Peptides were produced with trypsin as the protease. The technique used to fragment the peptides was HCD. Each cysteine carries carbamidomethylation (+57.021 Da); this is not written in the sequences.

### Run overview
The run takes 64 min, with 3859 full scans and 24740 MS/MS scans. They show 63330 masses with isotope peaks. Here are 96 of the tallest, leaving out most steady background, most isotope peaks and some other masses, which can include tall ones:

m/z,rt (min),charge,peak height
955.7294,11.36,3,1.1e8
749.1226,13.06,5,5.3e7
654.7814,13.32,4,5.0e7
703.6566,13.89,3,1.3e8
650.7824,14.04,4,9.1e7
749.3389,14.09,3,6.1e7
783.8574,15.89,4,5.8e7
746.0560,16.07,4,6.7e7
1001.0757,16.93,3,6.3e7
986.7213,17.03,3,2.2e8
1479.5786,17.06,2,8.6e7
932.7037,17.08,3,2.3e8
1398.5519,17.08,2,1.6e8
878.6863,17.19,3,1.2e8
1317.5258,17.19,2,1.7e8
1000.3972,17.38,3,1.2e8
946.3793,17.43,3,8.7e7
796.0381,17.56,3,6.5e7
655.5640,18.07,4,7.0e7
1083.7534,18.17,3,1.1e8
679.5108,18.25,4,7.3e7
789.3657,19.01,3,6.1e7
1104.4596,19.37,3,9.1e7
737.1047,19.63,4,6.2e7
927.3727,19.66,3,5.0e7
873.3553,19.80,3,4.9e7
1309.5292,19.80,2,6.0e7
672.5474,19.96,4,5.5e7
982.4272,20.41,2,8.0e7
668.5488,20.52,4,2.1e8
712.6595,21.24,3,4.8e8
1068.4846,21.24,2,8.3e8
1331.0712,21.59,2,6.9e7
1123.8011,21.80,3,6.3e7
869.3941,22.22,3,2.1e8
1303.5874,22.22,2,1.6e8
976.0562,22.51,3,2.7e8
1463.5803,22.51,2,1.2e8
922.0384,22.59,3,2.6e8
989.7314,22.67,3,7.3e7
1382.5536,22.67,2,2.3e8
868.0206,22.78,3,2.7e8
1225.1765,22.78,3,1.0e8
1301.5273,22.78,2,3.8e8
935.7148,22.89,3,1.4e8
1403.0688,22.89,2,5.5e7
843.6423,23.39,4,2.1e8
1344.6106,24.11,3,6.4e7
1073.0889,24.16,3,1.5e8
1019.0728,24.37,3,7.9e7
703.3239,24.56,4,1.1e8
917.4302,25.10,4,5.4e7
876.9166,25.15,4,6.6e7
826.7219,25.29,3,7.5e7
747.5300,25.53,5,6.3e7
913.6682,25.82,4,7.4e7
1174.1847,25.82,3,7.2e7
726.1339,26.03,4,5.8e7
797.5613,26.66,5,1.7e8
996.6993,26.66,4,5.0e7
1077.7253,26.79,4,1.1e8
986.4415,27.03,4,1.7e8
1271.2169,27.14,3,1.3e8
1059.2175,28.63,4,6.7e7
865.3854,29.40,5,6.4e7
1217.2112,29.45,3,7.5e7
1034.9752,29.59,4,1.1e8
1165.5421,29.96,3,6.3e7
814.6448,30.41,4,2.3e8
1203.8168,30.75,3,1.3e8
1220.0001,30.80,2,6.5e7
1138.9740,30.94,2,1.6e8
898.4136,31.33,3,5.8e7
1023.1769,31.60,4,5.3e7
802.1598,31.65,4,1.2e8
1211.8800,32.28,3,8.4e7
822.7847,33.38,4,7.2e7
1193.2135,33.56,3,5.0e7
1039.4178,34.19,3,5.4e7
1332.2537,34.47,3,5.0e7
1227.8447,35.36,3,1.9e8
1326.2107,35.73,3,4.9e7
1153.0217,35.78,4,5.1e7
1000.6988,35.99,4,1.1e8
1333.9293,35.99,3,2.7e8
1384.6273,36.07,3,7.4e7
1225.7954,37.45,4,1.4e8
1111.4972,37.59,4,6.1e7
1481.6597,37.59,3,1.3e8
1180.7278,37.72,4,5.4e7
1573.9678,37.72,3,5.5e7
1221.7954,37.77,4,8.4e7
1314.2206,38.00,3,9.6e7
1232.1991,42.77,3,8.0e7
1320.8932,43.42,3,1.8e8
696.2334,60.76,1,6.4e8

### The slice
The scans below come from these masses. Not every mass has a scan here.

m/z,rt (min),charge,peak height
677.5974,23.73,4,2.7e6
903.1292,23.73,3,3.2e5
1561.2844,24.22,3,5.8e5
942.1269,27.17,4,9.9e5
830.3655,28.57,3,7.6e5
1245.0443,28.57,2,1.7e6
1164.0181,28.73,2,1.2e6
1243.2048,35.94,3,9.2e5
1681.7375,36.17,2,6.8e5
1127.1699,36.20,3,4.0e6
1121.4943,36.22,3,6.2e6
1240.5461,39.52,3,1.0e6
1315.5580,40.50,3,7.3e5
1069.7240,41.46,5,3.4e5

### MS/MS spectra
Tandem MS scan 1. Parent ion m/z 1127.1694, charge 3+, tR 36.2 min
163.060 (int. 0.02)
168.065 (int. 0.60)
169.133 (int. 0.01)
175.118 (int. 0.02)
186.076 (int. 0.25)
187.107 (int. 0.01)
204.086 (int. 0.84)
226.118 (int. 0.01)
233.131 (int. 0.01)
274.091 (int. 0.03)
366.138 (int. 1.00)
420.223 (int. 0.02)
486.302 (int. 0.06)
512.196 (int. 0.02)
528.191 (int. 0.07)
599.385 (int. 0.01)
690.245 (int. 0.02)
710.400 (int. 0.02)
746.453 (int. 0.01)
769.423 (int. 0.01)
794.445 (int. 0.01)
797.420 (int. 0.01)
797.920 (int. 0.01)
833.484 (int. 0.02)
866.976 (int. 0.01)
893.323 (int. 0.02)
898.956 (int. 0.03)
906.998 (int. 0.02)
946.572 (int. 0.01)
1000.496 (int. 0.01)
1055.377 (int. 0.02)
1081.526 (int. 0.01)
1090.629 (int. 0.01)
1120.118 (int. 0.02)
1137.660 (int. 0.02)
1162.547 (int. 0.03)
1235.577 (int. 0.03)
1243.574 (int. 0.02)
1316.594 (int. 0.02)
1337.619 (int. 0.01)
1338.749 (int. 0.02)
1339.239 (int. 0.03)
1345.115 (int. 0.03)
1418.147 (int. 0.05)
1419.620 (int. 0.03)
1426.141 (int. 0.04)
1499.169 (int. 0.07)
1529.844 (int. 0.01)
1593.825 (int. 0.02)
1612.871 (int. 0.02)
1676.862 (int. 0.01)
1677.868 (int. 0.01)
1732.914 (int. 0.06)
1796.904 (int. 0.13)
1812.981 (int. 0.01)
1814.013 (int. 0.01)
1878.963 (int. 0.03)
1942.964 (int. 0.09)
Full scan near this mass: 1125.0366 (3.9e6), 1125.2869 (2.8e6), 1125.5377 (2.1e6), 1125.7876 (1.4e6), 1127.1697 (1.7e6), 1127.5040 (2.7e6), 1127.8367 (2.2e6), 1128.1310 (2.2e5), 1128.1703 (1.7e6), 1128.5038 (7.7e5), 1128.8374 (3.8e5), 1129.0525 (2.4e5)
Best hit: M[+15.9949]IENGSLSFLPTLR, glycosylated (about 1785 Da of glycan, composition uncertain), taking the precursor as the M+1 isotope peak, probability 0.90
Marked peaks:
- ox HexHexNAc, 366.138
- ox HexNAc, 204.086
- ox HexNAc-2H2O, 168.065
- ox HexNAc-H2O, 186.076
- Y1, 1796.904
- ox Hex2HexNAc, 528.191
- y4, 486.302
- Y4^2+, 1162.547
- Y1^2+, 898.956
- Y0, 1593.825
- Y5^2+, 1243.574
- y1, 175.118
- y7, 833.484
- a2, 233.131
- Y2^2+, 1000.496
- y5, 599.385
- Y0^2+ 13C, 797.920
- y6, 746.453
- y10, 1090.629
- y8, 946.572
- Y3^2+, 1081.526
- Y0^2+, 797.420

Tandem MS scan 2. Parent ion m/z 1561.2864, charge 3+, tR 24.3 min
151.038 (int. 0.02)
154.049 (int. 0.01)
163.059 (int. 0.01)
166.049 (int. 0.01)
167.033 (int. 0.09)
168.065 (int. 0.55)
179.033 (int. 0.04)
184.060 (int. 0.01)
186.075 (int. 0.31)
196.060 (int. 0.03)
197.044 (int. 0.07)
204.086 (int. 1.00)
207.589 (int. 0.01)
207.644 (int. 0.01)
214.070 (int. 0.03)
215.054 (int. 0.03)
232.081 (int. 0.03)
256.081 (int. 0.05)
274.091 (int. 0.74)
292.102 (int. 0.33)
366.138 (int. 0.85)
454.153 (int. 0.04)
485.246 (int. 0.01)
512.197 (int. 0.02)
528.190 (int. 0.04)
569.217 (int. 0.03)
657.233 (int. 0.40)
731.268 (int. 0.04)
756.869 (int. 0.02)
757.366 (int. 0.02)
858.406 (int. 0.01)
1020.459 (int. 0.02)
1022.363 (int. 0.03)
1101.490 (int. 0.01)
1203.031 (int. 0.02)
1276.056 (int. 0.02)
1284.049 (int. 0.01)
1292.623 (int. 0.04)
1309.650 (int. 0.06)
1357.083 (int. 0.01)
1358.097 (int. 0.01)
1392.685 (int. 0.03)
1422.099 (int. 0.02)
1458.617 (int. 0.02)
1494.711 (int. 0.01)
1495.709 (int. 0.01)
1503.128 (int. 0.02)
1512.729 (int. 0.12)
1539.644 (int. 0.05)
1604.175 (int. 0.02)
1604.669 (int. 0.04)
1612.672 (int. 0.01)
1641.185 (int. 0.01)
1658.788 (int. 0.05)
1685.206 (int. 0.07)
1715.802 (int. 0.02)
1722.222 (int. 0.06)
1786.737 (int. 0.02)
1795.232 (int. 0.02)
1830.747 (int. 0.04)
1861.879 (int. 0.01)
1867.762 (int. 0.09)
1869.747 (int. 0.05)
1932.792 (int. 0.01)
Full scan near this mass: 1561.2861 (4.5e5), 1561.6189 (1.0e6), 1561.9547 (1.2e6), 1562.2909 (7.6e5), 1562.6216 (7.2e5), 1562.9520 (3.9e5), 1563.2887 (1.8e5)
Best hit: YLYLASN[+3372.1902]HSNK, probability 0.90
Marked peaks:
- ox HexNAc, 204.086
- ox HexHexNAc, 366.138
- ox NeuAc-H2O, 274.091
- ox HexNAc-2H2O, 168.065
- ox HexHexNAcNeuAc, 657.233
- ox NeuAc, 292.102
- ox HexNAc-H2O, 186.075
- Y1, 1512.729
- Y0, 1309.650
- Y1+Fuc, 1658.788
- ox Hex2HexNAc, 528.190
- y7, 757.366
- Y4^2+, 1020.459
- Y2, 1715.802
- Y1^2+, 756.869
- ox HexHexNAcFuc, 512.197
- Y2+Fuc, 1861.879
- y4, 485.246
- Y2^2+, 858.406
- Y5^2+, 1101.490

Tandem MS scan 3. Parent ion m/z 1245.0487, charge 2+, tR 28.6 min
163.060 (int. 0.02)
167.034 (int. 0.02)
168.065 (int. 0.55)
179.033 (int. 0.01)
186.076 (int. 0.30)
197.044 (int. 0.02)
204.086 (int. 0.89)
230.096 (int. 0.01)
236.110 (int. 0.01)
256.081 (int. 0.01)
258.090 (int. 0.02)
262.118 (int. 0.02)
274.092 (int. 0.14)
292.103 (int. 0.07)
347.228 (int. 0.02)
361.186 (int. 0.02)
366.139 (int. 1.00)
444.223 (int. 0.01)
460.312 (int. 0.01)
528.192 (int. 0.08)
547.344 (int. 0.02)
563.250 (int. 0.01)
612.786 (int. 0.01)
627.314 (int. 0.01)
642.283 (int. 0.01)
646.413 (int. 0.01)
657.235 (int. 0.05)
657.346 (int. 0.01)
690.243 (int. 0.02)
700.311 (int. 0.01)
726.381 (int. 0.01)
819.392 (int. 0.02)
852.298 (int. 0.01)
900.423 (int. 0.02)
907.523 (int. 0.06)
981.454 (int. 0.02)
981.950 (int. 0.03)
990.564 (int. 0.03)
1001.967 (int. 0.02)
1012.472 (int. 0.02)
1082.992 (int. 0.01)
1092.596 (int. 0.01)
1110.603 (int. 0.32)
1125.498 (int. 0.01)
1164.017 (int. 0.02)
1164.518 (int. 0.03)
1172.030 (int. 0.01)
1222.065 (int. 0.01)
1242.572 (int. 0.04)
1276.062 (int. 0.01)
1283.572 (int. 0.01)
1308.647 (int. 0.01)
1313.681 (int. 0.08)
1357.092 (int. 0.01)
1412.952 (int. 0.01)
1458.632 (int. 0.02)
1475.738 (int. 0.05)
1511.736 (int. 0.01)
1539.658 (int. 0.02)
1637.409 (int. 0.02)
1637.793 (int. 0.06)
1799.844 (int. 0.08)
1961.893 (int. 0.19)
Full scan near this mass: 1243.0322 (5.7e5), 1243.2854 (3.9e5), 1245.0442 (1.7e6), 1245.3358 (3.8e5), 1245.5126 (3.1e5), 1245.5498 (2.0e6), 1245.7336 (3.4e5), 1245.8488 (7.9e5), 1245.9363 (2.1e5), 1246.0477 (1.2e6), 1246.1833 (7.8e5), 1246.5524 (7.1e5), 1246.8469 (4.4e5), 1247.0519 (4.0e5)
Best hit: FNVSLTVK carrying about 1582 Da of N-glycan of unsettled composition, probability 0.90
Marked peaks:
- ox HexHexNAc, 366.139
- ox HexNAc, 204.086
- ox HexNAc-2H2O, 168.065
- Y1, 1110.603
- ox HexNAc-H2O, 186.076
- Y5, 1799.844
- Y2, 1313.681
- ox Hex2HexNAc, 528.192
- Y0, 907.523
- Y4, 1637.793
- Y3, 1475.738
- y5, 547.344
- b2, 262.118
- Y5^2+, 900.423
- b3, 361.186
- y3, 347.228
- Y4^2+, 819.392
- y6, 646.413
- Y2^2+, 657.346
- y4, 460.312

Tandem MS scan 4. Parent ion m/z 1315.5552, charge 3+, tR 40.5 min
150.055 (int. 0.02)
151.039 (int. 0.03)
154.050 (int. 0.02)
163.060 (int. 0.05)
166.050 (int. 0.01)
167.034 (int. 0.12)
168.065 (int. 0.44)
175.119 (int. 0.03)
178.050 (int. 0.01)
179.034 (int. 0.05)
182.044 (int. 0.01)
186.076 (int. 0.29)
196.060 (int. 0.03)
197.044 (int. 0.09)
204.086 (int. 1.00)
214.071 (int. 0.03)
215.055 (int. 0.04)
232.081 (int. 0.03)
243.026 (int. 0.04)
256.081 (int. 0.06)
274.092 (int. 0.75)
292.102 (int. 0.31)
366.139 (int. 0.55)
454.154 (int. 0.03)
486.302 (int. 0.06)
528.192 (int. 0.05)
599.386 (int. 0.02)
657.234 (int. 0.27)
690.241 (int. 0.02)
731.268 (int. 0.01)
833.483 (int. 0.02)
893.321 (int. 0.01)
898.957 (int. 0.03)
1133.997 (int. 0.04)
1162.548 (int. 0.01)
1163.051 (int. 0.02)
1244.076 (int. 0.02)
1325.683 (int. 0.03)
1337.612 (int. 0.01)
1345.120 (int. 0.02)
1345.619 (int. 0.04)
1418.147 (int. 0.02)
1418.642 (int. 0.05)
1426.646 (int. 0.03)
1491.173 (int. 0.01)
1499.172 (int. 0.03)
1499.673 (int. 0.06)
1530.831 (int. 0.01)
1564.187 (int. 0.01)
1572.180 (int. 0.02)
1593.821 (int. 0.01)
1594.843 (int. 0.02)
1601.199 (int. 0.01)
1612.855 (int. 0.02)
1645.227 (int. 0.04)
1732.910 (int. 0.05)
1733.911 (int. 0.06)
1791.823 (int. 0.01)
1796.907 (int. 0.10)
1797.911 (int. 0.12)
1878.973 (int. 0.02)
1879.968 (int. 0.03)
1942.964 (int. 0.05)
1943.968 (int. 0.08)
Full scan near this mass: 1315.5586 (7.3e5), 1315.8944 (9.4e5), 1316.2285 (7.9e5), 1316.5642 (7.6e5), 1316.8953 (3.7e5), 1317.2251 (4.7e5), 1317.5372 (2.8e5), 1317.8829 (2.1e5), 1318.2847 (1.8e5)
Best hit: M[+15.9949]IEN[+2350.8304]GSLSFLPTLR, probability 0.90
Marked peaks:
- ox HexNAc, 204.086
- ox NeuAc-H2O, 274.092
- ox HexHexNAc, 366.139
- ox HexNAc-2H2O, 168.065
- ox NeuAc, 292.102
- ox HexNAc-H2O, 186.076
- ox HexHexNAcNeuAc, 657.234
- Y1 13C, 1797.911
- Y1, 1796.907
- Y1+Fuc 13C, 1943.968
- y4, 486.302
- Y1+Fuc, 1942.964
- ox Hex2HexNAc, 528.192
- Y1^2+, 898.957
- y1, 175.119
- Y4^2+ 13C, 1163.051
- y5, 599.386
- y7, 833.483
- Y0, 1593.821
- Y4^2+, 1162.548

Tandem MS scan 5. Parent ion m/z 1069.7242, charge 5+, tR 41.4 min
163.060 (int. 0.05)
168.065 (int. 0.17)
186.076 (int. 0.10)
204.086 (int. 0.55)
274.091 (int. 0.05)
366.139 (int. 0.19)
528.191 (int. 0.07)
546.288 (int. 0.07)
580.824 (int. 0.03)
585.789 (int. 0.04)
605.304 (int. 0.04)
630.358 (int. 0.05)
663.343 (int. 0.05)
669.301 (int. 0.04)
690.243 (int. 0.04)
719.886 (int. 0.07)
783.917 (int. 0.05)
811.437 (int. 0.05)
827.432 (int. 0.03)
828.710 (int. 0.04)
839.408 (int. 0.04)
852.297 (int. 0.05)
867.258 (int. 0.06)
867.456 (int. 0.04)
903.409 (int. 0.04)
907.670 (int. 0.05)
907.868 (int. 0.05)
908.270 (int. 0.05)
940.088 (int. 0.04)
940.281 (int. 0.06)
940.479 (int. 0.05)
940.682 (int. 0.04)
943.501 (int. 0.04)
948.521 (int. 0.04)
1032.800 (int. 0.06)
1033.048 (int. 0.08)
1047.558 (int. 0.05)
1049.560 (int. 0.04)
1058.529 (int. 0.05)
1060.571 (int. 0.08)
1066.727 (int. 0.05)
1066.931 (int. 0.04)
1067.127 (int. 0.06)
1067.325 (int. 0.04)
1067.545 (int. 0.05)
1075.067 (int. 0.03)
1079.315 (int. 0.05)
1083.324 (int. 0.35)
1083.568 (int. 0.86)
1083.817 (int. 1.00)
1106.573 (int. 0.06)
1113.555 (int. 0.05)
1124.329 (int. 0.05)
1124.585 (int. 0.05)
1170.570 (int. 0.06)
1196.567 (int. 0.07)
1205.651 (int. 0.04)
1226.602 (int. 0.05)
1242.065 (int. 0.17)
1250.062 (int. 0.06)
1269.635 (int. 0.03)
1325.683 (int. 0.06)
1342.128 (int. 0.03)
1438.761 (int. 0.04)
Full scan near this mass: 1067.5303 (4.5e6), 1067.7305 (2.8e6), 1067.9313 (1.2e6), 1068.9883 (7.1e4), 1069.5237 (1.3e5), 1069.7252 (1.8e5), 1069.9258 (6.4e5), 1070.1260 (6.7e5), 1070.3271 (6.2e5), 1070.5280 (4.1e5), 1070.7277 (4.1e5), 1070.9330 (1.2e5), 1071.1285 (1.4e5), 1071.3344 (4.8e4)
Best hit: no peptide assigned

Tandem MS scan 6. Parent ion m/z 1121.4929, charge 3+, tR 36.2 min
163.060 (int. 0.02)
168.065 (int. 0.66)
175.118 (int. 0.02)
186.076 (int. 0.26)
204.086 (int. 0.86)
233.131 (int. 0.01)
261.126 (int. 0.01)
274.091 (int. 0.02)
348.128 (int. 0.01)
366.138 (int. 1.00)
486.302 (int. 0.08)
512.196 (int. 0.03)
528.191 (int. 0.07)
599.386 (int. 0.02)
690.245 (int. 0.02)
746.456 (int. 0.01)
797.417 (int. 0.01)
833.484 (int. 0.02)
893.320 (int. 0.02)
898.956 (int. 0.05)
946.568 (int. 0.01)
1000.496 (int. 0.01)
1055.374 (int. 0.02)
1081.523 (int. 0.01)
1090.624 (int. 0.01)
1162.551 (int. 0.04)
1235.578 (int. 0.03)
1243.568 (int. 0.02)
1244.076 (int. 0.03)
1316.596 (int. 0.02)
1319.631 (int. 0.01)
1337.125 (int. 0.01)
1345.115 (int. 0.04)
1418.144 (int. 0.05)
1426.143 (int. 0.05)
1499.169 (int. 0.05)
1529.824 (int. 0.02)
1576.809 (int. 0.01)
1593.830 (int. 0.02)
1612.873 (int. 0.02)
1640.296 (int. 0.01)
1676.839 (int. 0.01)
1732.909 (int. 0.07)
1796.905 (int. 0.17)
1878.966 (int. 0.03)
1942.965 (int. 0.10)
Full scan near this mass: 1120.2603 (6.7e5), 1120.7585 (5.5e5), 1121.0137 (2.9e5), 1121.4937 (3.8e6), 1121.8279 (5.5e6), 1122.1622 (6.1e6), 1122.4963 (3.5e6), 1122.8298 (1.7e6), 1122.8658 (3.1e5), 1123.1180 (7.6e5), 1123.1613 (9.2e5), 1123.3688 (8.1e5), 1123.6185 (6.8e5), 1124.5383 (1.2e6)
Best hit: M[+15.9949]IEN[+1768.6395]GSLSFLPTLR, probability 0.90
Marked peaks:
- ox HexHexNAc, 366.138
- ox HexNAc, 204.086
- ox HexNAc-2H2O, 168.065
- ox HexNAc-H2O, 186.076
- Y1, 1796.905
- Y1+Fuc, 1942.965
- y4, 486.302
- ox Hex2HexNAc, 528.191
- Y1^2+, 898.956
- Y4^2+, 1162.551
- Y5^2+ 13C, 1244.076
- ox HexHexNAcFuc, 512.196
- Y0, 1593.830
- y1, 175.118
- y7, 833.484
- y5, 599.386
- Y5^2+, 1243.568
- y10, 1090.624
- a2, 233.131
- Y0^2+, 797.417
- Y3^2+, 1081.523
- y8, 946.568
- Y2^2+, 1000.496
- b2, 261.126
- y6, 746.456

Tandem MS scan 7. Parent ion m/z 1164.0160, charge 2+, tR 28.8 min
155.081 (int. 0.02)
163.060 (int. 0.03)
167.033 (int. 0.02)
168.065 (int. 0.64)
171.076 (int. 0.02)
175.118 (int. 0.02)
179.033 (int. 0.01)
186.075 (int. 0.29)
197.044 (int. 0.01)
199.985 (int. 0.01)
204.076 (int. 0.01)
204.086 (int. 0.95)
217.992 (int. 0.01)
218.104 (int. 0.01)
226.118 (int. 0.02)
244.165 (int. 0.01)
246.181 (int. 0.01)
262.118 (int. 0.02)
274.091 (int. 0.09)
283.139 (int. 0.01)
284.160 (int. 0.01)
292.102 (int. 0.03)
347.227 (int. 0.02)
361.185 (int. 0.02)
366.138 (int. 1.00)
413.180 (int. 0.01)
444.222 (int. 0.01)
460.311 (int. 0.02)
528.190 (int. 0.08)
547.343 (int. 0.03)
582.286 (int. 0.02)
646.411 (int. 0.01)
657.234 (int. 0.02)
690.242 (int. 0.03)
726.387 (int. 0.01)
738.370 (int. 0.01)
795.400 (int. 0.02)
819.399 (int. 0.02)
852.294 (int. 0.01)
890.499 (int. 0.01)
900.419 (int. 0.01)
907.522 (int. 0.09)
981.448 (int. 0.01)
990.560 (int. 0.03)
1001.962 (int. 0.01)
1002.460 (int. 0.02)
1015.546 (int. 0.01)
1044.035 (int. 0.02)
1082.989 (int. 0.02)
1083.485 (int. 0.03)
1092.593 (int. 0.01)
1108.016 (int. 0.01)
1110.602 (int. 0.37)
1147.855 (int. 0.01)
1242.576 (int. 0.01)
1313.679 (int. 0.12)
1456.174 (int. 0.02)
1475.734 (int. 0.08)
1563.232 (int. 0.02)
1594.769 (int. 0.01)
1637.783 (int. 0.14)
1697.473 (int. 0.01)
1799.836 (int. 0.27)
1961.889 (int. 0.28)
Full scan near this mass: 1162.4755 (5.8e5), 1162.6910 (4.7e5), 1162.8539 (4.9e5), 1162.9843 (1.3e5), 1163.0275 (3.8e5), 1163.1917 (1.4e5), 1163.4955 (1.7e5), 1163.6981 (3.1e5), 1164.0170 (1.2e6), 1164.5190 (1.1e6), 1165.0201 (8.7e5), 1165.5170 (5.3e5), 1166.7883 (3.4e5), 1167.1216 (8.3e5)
Best hit: FNVSLTVK, glycosylated (about 1420 Da of glycan, composition uncertain), probability 0.90
Marked peaks:
- ox HexHexNAc, 366.138
- ox HexNAc, 204.086
- ox HexNAc-2H2O, 168.065
- Y1, 1110.602
- ox HexNAc-H2O, 186.075
- Y5, 1799.836
- Y4, 1637.783
- Y2, 1313.679
- Y0, 907.522
- Y3, 1475.734
- ox Hex2HexNAc, 528.190
- y5, 547.343
- b2, 262.118
- y4, 460.311
- y3, 347.227
- Y4^2+, 819.399
- b3, 361.185
- Y5^2+, 900.419
- Y3^2+, 738.370
- y6, 646.411
- y2, 246.181

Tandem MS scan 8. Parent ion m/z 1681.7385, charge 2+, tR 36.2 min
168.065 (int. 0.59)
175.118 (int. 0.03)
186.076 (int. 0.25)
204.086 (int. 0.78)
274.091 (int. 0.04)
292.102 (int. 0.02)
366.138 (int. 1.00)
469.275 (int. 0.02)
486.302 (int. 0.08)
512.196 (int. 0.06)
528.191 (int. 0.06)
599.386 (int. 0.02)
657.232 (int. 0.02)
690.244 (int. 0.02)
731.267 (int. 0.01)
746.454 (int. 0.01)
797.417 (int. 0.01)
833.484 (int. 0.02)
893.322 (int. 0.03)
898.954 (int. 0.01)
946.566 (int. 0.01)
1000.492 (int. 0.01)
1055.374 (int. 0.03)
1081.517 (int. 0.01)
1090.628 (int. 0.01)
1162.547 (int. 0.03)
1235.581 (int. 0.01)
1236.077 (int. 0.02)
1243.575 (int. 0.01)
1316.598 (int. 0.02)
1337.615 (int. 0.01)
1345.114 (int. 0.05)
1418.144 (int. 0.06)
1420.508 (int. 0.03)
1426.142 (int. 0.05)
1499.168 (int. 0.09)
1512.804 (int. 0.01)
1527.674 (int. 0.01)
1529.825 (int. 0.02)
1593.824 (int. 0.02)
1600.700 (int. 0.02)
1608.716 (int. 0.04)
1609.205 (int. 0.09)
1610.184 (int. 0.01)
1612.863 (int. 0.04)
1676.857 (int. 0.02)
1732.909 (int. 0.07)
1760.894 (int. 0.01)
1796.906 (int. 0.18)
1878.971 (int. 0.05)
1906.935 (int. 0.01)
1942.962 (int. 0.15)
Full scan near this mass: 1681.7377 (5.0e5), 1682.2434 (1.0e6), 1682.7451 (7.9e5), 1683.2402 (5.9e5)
Best hit: M[+15.9949]IENGSLSFLPTLR plus an N-glycan near 1769 Da; its composition is open, probability 0.90
Marked peaks:
- ox HexHexNAc, 366.138
- ox HexNAc, 204.086
- ox HexNAc-2H2O, 168.065
- ox HexNAc-H2O, 186.076
- Y1, 1796.906
- Y1+Fuc, 1942.962
- y4, 486.302
- ox Hex2HexNAc, 528.191
- ox HexHexNAcFuc, 512.196
- y1, 175.118
- Y4^2+, 1162.547
- Y0, 1593.824
- y7, 833.484
- y5, 599.386
- y4-NH3, 469.275
- y8, 946.566
- y10, 1090.628
- Y1^2+, 898.954
- Y3^2+, 1081.517
- Y5^2+, 1243.575
- y6, 746.454
- Y2^2+, 1000.492
- Y0^2+, 797.417

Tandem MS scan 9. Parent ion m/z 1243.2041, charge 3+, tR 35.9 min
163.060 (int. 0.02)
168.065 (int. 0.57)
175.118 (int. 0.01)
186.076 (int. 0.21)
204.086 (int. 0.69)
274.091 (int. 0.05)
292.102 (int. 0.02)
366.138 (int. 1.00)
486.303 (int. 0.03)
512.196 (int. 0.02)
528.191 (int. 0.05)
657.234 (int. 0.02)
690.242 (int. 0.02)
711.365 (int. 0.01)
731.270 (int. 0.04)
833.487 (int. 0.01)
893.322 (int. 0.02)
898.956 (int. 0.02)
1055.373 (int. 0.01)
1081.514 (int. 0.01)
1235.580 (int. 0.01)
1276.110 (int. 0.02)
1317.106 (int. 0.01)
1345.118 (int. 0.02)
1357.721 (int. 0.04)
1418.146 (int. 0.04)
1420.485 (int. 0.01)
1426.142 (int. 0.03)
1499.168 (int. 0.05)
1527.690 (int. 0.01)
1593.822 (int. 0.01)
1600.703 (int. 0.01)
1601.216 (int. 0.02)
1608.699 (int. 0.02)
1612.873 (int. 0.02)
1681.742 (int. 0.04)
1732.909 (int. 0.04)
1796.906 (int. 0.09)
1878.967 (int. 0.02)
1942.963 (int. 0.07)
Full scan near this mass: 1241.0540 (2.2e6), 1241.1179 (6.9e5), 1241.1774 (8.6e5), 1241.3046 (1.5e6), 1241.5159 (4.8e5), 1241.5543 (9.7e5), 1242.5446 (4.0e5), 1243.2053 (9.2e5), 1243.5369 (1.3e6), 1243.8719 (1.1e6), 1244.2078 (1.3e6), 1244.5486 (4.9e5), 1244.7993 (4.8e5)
Best hit: M[+15.9949]IENGSLSFLPTLR, glycosylated (about 2134 Da of glycan, composition uncertain), probability 0.90
Marked peaks:
- ox HexHexNAc, 366.138
- ox HexNAc, 204.086
- ox HexNAc-2H2O, 168.065
- ox HexNAc-H2O, 186.076
- Y1, 1796.906
- Y1+Fuc, 1942.963
- ox Hex2HexNAc, 528.191
- y4, 486.303
- ox HexHexNAcFuc, 512.196
- Y1^2+, 898.956
- y1, 175.118
- y7, 833.487
- Y0, 1593.822
- Y3^2+, 1081.514

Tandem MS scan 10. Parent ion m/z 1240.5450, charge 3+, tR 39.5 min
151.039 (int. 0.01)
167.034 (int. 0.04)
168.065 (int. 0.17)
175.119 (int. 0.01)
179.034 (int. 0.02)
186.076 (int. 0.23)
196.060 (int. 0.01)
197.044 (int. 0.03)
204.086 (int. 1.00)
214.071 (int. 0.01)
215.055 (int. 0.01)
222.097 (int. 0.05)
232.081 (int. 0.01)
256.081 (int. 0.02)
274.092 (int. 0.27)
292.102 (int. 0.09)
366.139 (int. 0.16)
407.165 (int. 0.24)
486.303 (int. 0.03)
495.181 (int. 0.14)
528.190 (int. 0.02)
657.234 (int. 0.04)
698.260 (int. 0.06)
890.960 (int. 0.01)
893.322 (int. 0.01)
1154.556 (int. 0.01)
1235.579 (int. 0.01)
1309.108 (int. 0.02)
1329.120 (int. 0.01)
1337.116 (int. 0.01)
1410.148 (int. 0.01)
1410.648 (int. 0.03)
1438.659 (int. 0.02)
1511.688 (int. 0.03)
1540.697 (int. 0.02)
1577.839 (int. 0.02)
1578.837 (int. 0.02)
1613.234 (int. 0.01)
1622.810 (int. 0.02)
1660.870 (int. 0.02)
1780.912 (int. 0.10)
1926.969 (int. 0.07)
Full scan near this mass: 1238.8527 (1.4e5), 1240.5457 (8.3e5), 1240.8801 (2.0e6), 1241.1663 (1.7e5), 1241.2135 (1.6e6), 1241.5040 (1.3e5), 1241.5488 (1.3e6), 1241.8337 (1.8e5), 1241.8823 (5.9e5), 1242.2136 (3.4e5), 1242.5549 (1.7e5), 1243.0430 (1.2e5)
Best hit: unidentified

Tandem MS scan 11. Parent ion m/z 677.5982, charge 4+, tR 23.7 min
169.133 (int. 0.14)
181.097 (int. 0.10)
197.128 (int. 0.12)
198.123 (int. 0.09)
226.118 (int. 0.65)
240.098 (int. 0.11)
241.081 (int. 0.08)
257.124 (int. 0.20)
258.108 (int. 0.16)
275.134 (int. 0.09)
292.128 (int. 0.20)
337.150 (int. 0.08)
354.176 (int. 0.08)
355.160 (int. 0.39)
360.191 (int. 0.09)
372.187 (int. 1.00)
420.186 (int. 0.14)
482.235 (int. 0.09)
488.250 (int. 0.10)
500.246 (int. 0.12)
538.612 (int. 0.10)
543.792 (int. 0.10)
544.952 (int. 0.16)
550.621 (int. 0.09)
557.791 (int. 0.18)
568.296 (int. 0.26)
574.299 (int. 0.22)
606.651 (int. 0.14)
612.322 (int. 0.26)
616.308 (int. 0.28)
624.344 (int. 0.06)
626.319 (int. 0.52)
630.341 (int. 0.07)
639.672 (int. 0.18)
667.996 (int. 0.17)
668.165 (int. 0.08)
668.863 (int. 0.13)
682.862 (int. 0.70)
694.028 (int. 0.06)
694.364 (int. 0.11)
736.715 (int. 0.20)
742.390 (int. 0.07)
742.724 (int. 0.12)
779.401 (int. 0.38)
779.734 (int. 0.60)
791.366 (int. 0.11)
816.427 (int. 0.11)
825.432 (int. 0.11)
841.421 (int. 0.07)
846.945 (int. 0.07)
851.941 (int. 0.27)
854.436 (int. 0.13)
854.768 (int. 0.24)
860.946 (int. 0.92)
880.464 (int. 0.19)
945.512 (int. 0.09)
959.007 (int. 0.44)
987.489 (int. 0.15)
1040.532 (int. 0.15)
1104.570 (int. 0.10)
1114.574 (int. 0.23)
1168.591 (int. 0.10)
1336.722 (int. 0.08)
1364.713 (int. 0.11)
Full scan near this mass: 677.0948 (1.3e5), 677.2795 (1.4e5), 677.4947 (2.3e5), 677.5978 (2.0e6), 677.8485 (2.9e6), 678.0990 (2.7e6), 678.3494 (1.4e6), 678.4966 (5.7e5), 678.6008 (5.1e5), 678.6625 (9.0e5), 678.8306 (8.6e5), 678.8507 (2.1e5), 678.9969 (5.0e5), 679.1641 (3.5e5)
Best hit: RPLEQQQPHHIPTSAPVYQQPQQ, probability 0.99
Marked peaks:
- y3, 372.187
- b15^2+, 860.946
- b11^2+, 682.862
- internal-QP, 226.118
- b20^3+ 13C, 779.734
- b10^2+, 626.319
- b17^2+, 959.007
- y3-NH3, 355.160
- b20^3+, 779.401
- internal-PVYQQ, 616.308
- b15-H2O^2+, 851.941
- b22^3+ 13C, 854.768
- b9, 1114.574
- b15^3+, 574.299
- y2-H2O, 257.124
- internal-YQ, 292.128
- b19^3+, 736.715
- b7, 880.464
- b9^2+, 557.791
- b17^3+, 639.672
- y2-NH3, 258.108
- y8, 987.489
- b18^2+, 1040.532
- internal-PV-CO, 169.133
- b16^3+, 606.651
- internal-YQQ, 420.186
- b22^3+, 854.436
- y4, 500.246
- internal-PV, 197.128
- b14-H2O^2+, 816.427
- y6, 791.366
- b18^3+ 13C, 694.364
- b14^2+, 825.432
- b11, 1364.713
- b19^2+, 1104.570
- internal-PVYQ, 488.250
- b20^2+, 1168.591
- internal-QP-CO, 198.123
- y4-H2O, 482.235
- internal-PVY, 360.191
- b14^3+, 550.621
- y2, 275.134
- a11, 1336.722
- y3-H2O, 354.176
- b18^3+, 694.028
- b5, 624.344

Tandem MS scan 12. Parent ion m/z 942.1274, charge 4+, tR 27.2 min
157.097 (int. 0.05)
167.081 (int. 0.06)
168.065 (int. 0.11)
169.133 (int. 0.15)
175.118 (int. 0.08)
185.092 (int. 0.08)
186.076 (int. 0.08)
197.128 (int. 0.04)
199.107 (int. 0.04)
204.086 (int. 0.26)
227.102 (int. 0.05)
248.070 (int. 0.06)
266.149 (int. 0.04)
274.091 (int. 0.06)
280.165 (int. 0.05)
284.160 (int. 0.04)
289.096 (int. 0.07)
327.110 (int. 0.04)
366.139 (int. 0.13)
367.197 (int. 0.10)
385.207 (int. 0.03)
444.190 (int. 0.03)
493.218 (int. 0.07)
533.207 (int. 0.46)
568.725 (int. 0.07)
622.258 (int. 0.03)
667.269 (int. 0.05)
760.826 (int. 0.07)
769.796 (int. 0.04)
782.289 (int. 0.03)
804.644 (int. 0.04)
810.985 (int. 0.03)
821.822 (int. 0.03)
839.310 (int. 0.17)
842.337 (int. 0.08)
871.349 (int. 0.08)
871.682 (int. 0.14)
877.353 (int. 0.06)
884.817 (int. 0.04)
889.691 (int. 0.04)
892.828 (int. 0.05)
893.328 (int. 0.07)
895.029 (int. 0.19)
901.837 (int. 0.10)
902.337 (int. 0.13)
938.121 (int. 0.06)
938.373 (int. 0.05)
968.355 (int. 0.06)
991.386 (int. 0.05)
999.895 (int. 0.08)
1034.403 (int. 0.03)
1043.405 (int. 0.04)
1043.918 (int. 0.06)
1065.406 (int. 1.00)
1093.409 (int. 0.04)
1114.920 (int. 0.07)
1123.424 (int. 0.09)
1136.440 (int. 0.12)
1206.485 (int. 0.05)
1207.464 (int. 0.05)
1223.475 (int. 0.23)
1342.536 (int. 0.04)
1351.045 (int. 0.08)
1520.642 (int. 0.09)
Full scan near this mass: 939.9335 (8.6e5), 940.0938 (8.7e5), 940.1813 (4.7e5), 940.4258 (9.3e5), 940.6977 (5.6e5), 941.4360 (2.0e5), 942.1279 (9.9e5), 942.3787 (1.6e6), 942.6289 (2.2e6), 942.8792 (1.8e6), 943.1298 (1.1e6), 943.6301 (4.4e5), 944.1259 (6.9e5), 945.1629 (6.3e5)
Best hit: QCPAHSHYELCGDSCPVSCPSLSAPEGCESACR, probability 0.90
Marked peaks:
- y9, 1065.406
- y9^2+, 533.207
- y11, 1223.475
- y7, 839.310
- internal-PV-CO, 169.133
- b15^2+ 13C, 902.337
- y10, 1136.440
- b15^2+, 901.837
- b19^2+, 1123.424
- y14, 1520.642
- b17^2+, 999.895
- internal-PS, 185.092
- b24^2+, 1351.045
- y1, 175.118
- y14^2+, 760.826
- b15-NH3^2+, 893.328
- y4, 493.218
- b2, 289.096
- b19-NH3^2+, 1114.920
- y10^2+, 568.725
- internal-PS-H2O, 167.081
- y8, 968.355
- b23^3+, 877.353
- internal-SC, 248.070
- b17-NH3^2+, 991.386
- b15-H2O^2+, 892.828
- internal-PS-CO, 157.097
- internal-PE, 227.102
- internal-PVS-H2O, 266.149
- b18^2+, 1043.405
- internal-PE-CO, 199.107
- b9-NH3, 1093.409
- b24-NH3^2+, 1342.536
- internal-PV, 197.128
- b13-NH3^2+, 769.796
- internal-PVS, 284.160
- internal-PSLS, 385.207
- internal-SCPV, 444.190
- b18-H2O^2+, 1034.403
- y5, 622.258
- y6, 782.289
- b14^2+, 821.822

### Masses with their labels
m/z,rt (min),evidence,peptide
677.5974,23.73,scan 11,RPLEQQQPHHIPTSAPVYQQPQQ
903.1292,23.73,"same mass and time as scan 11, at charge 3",RPLEQQQPHHIPTSAPVYQQPQQ
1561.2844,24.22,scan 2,YLYLASN[+3372.1902]HSNK
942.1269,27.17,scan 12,QCPAHSHYELCGDSCPVSCPSLSAPEGCESACR
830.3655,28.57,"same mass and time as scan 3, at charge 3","FNVSLTVK, glycosylated (about 1582 Da of glycan, composition uncertain)"
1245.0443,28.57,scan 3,"FNVSLTVK, glycosylated (about 1582 Da of glycan, composition uncertain)"
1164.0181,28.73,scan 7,FNVSLTVK carrying about 1420 Da of N-glycan of unsettled composition
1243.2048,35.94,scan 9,M[+15.9949]IENGSLSFLPTLR plus an N-glycan near 2134 Da; its composition is open
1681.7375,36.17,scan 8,M[+15.9949]IENGSLSFLPTLR carrying about 1769 Da of N-glycan of unsettled composition
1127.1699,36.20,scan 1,"M[+15.9949]IENGSLSFLPTLR plus an N-glycan near 1785 Da; its composition is open, taking the precursor as the M+1 isotope peak"
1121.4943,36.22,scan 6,M[+15.9949]IEN[+1768.6395]GSLSFLPTLR
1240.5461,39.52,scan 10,unknown
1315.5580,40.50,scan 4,M[+15.9949]IEN[+2350.8304]GSLSFLPTLR
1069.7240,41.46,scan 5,unknown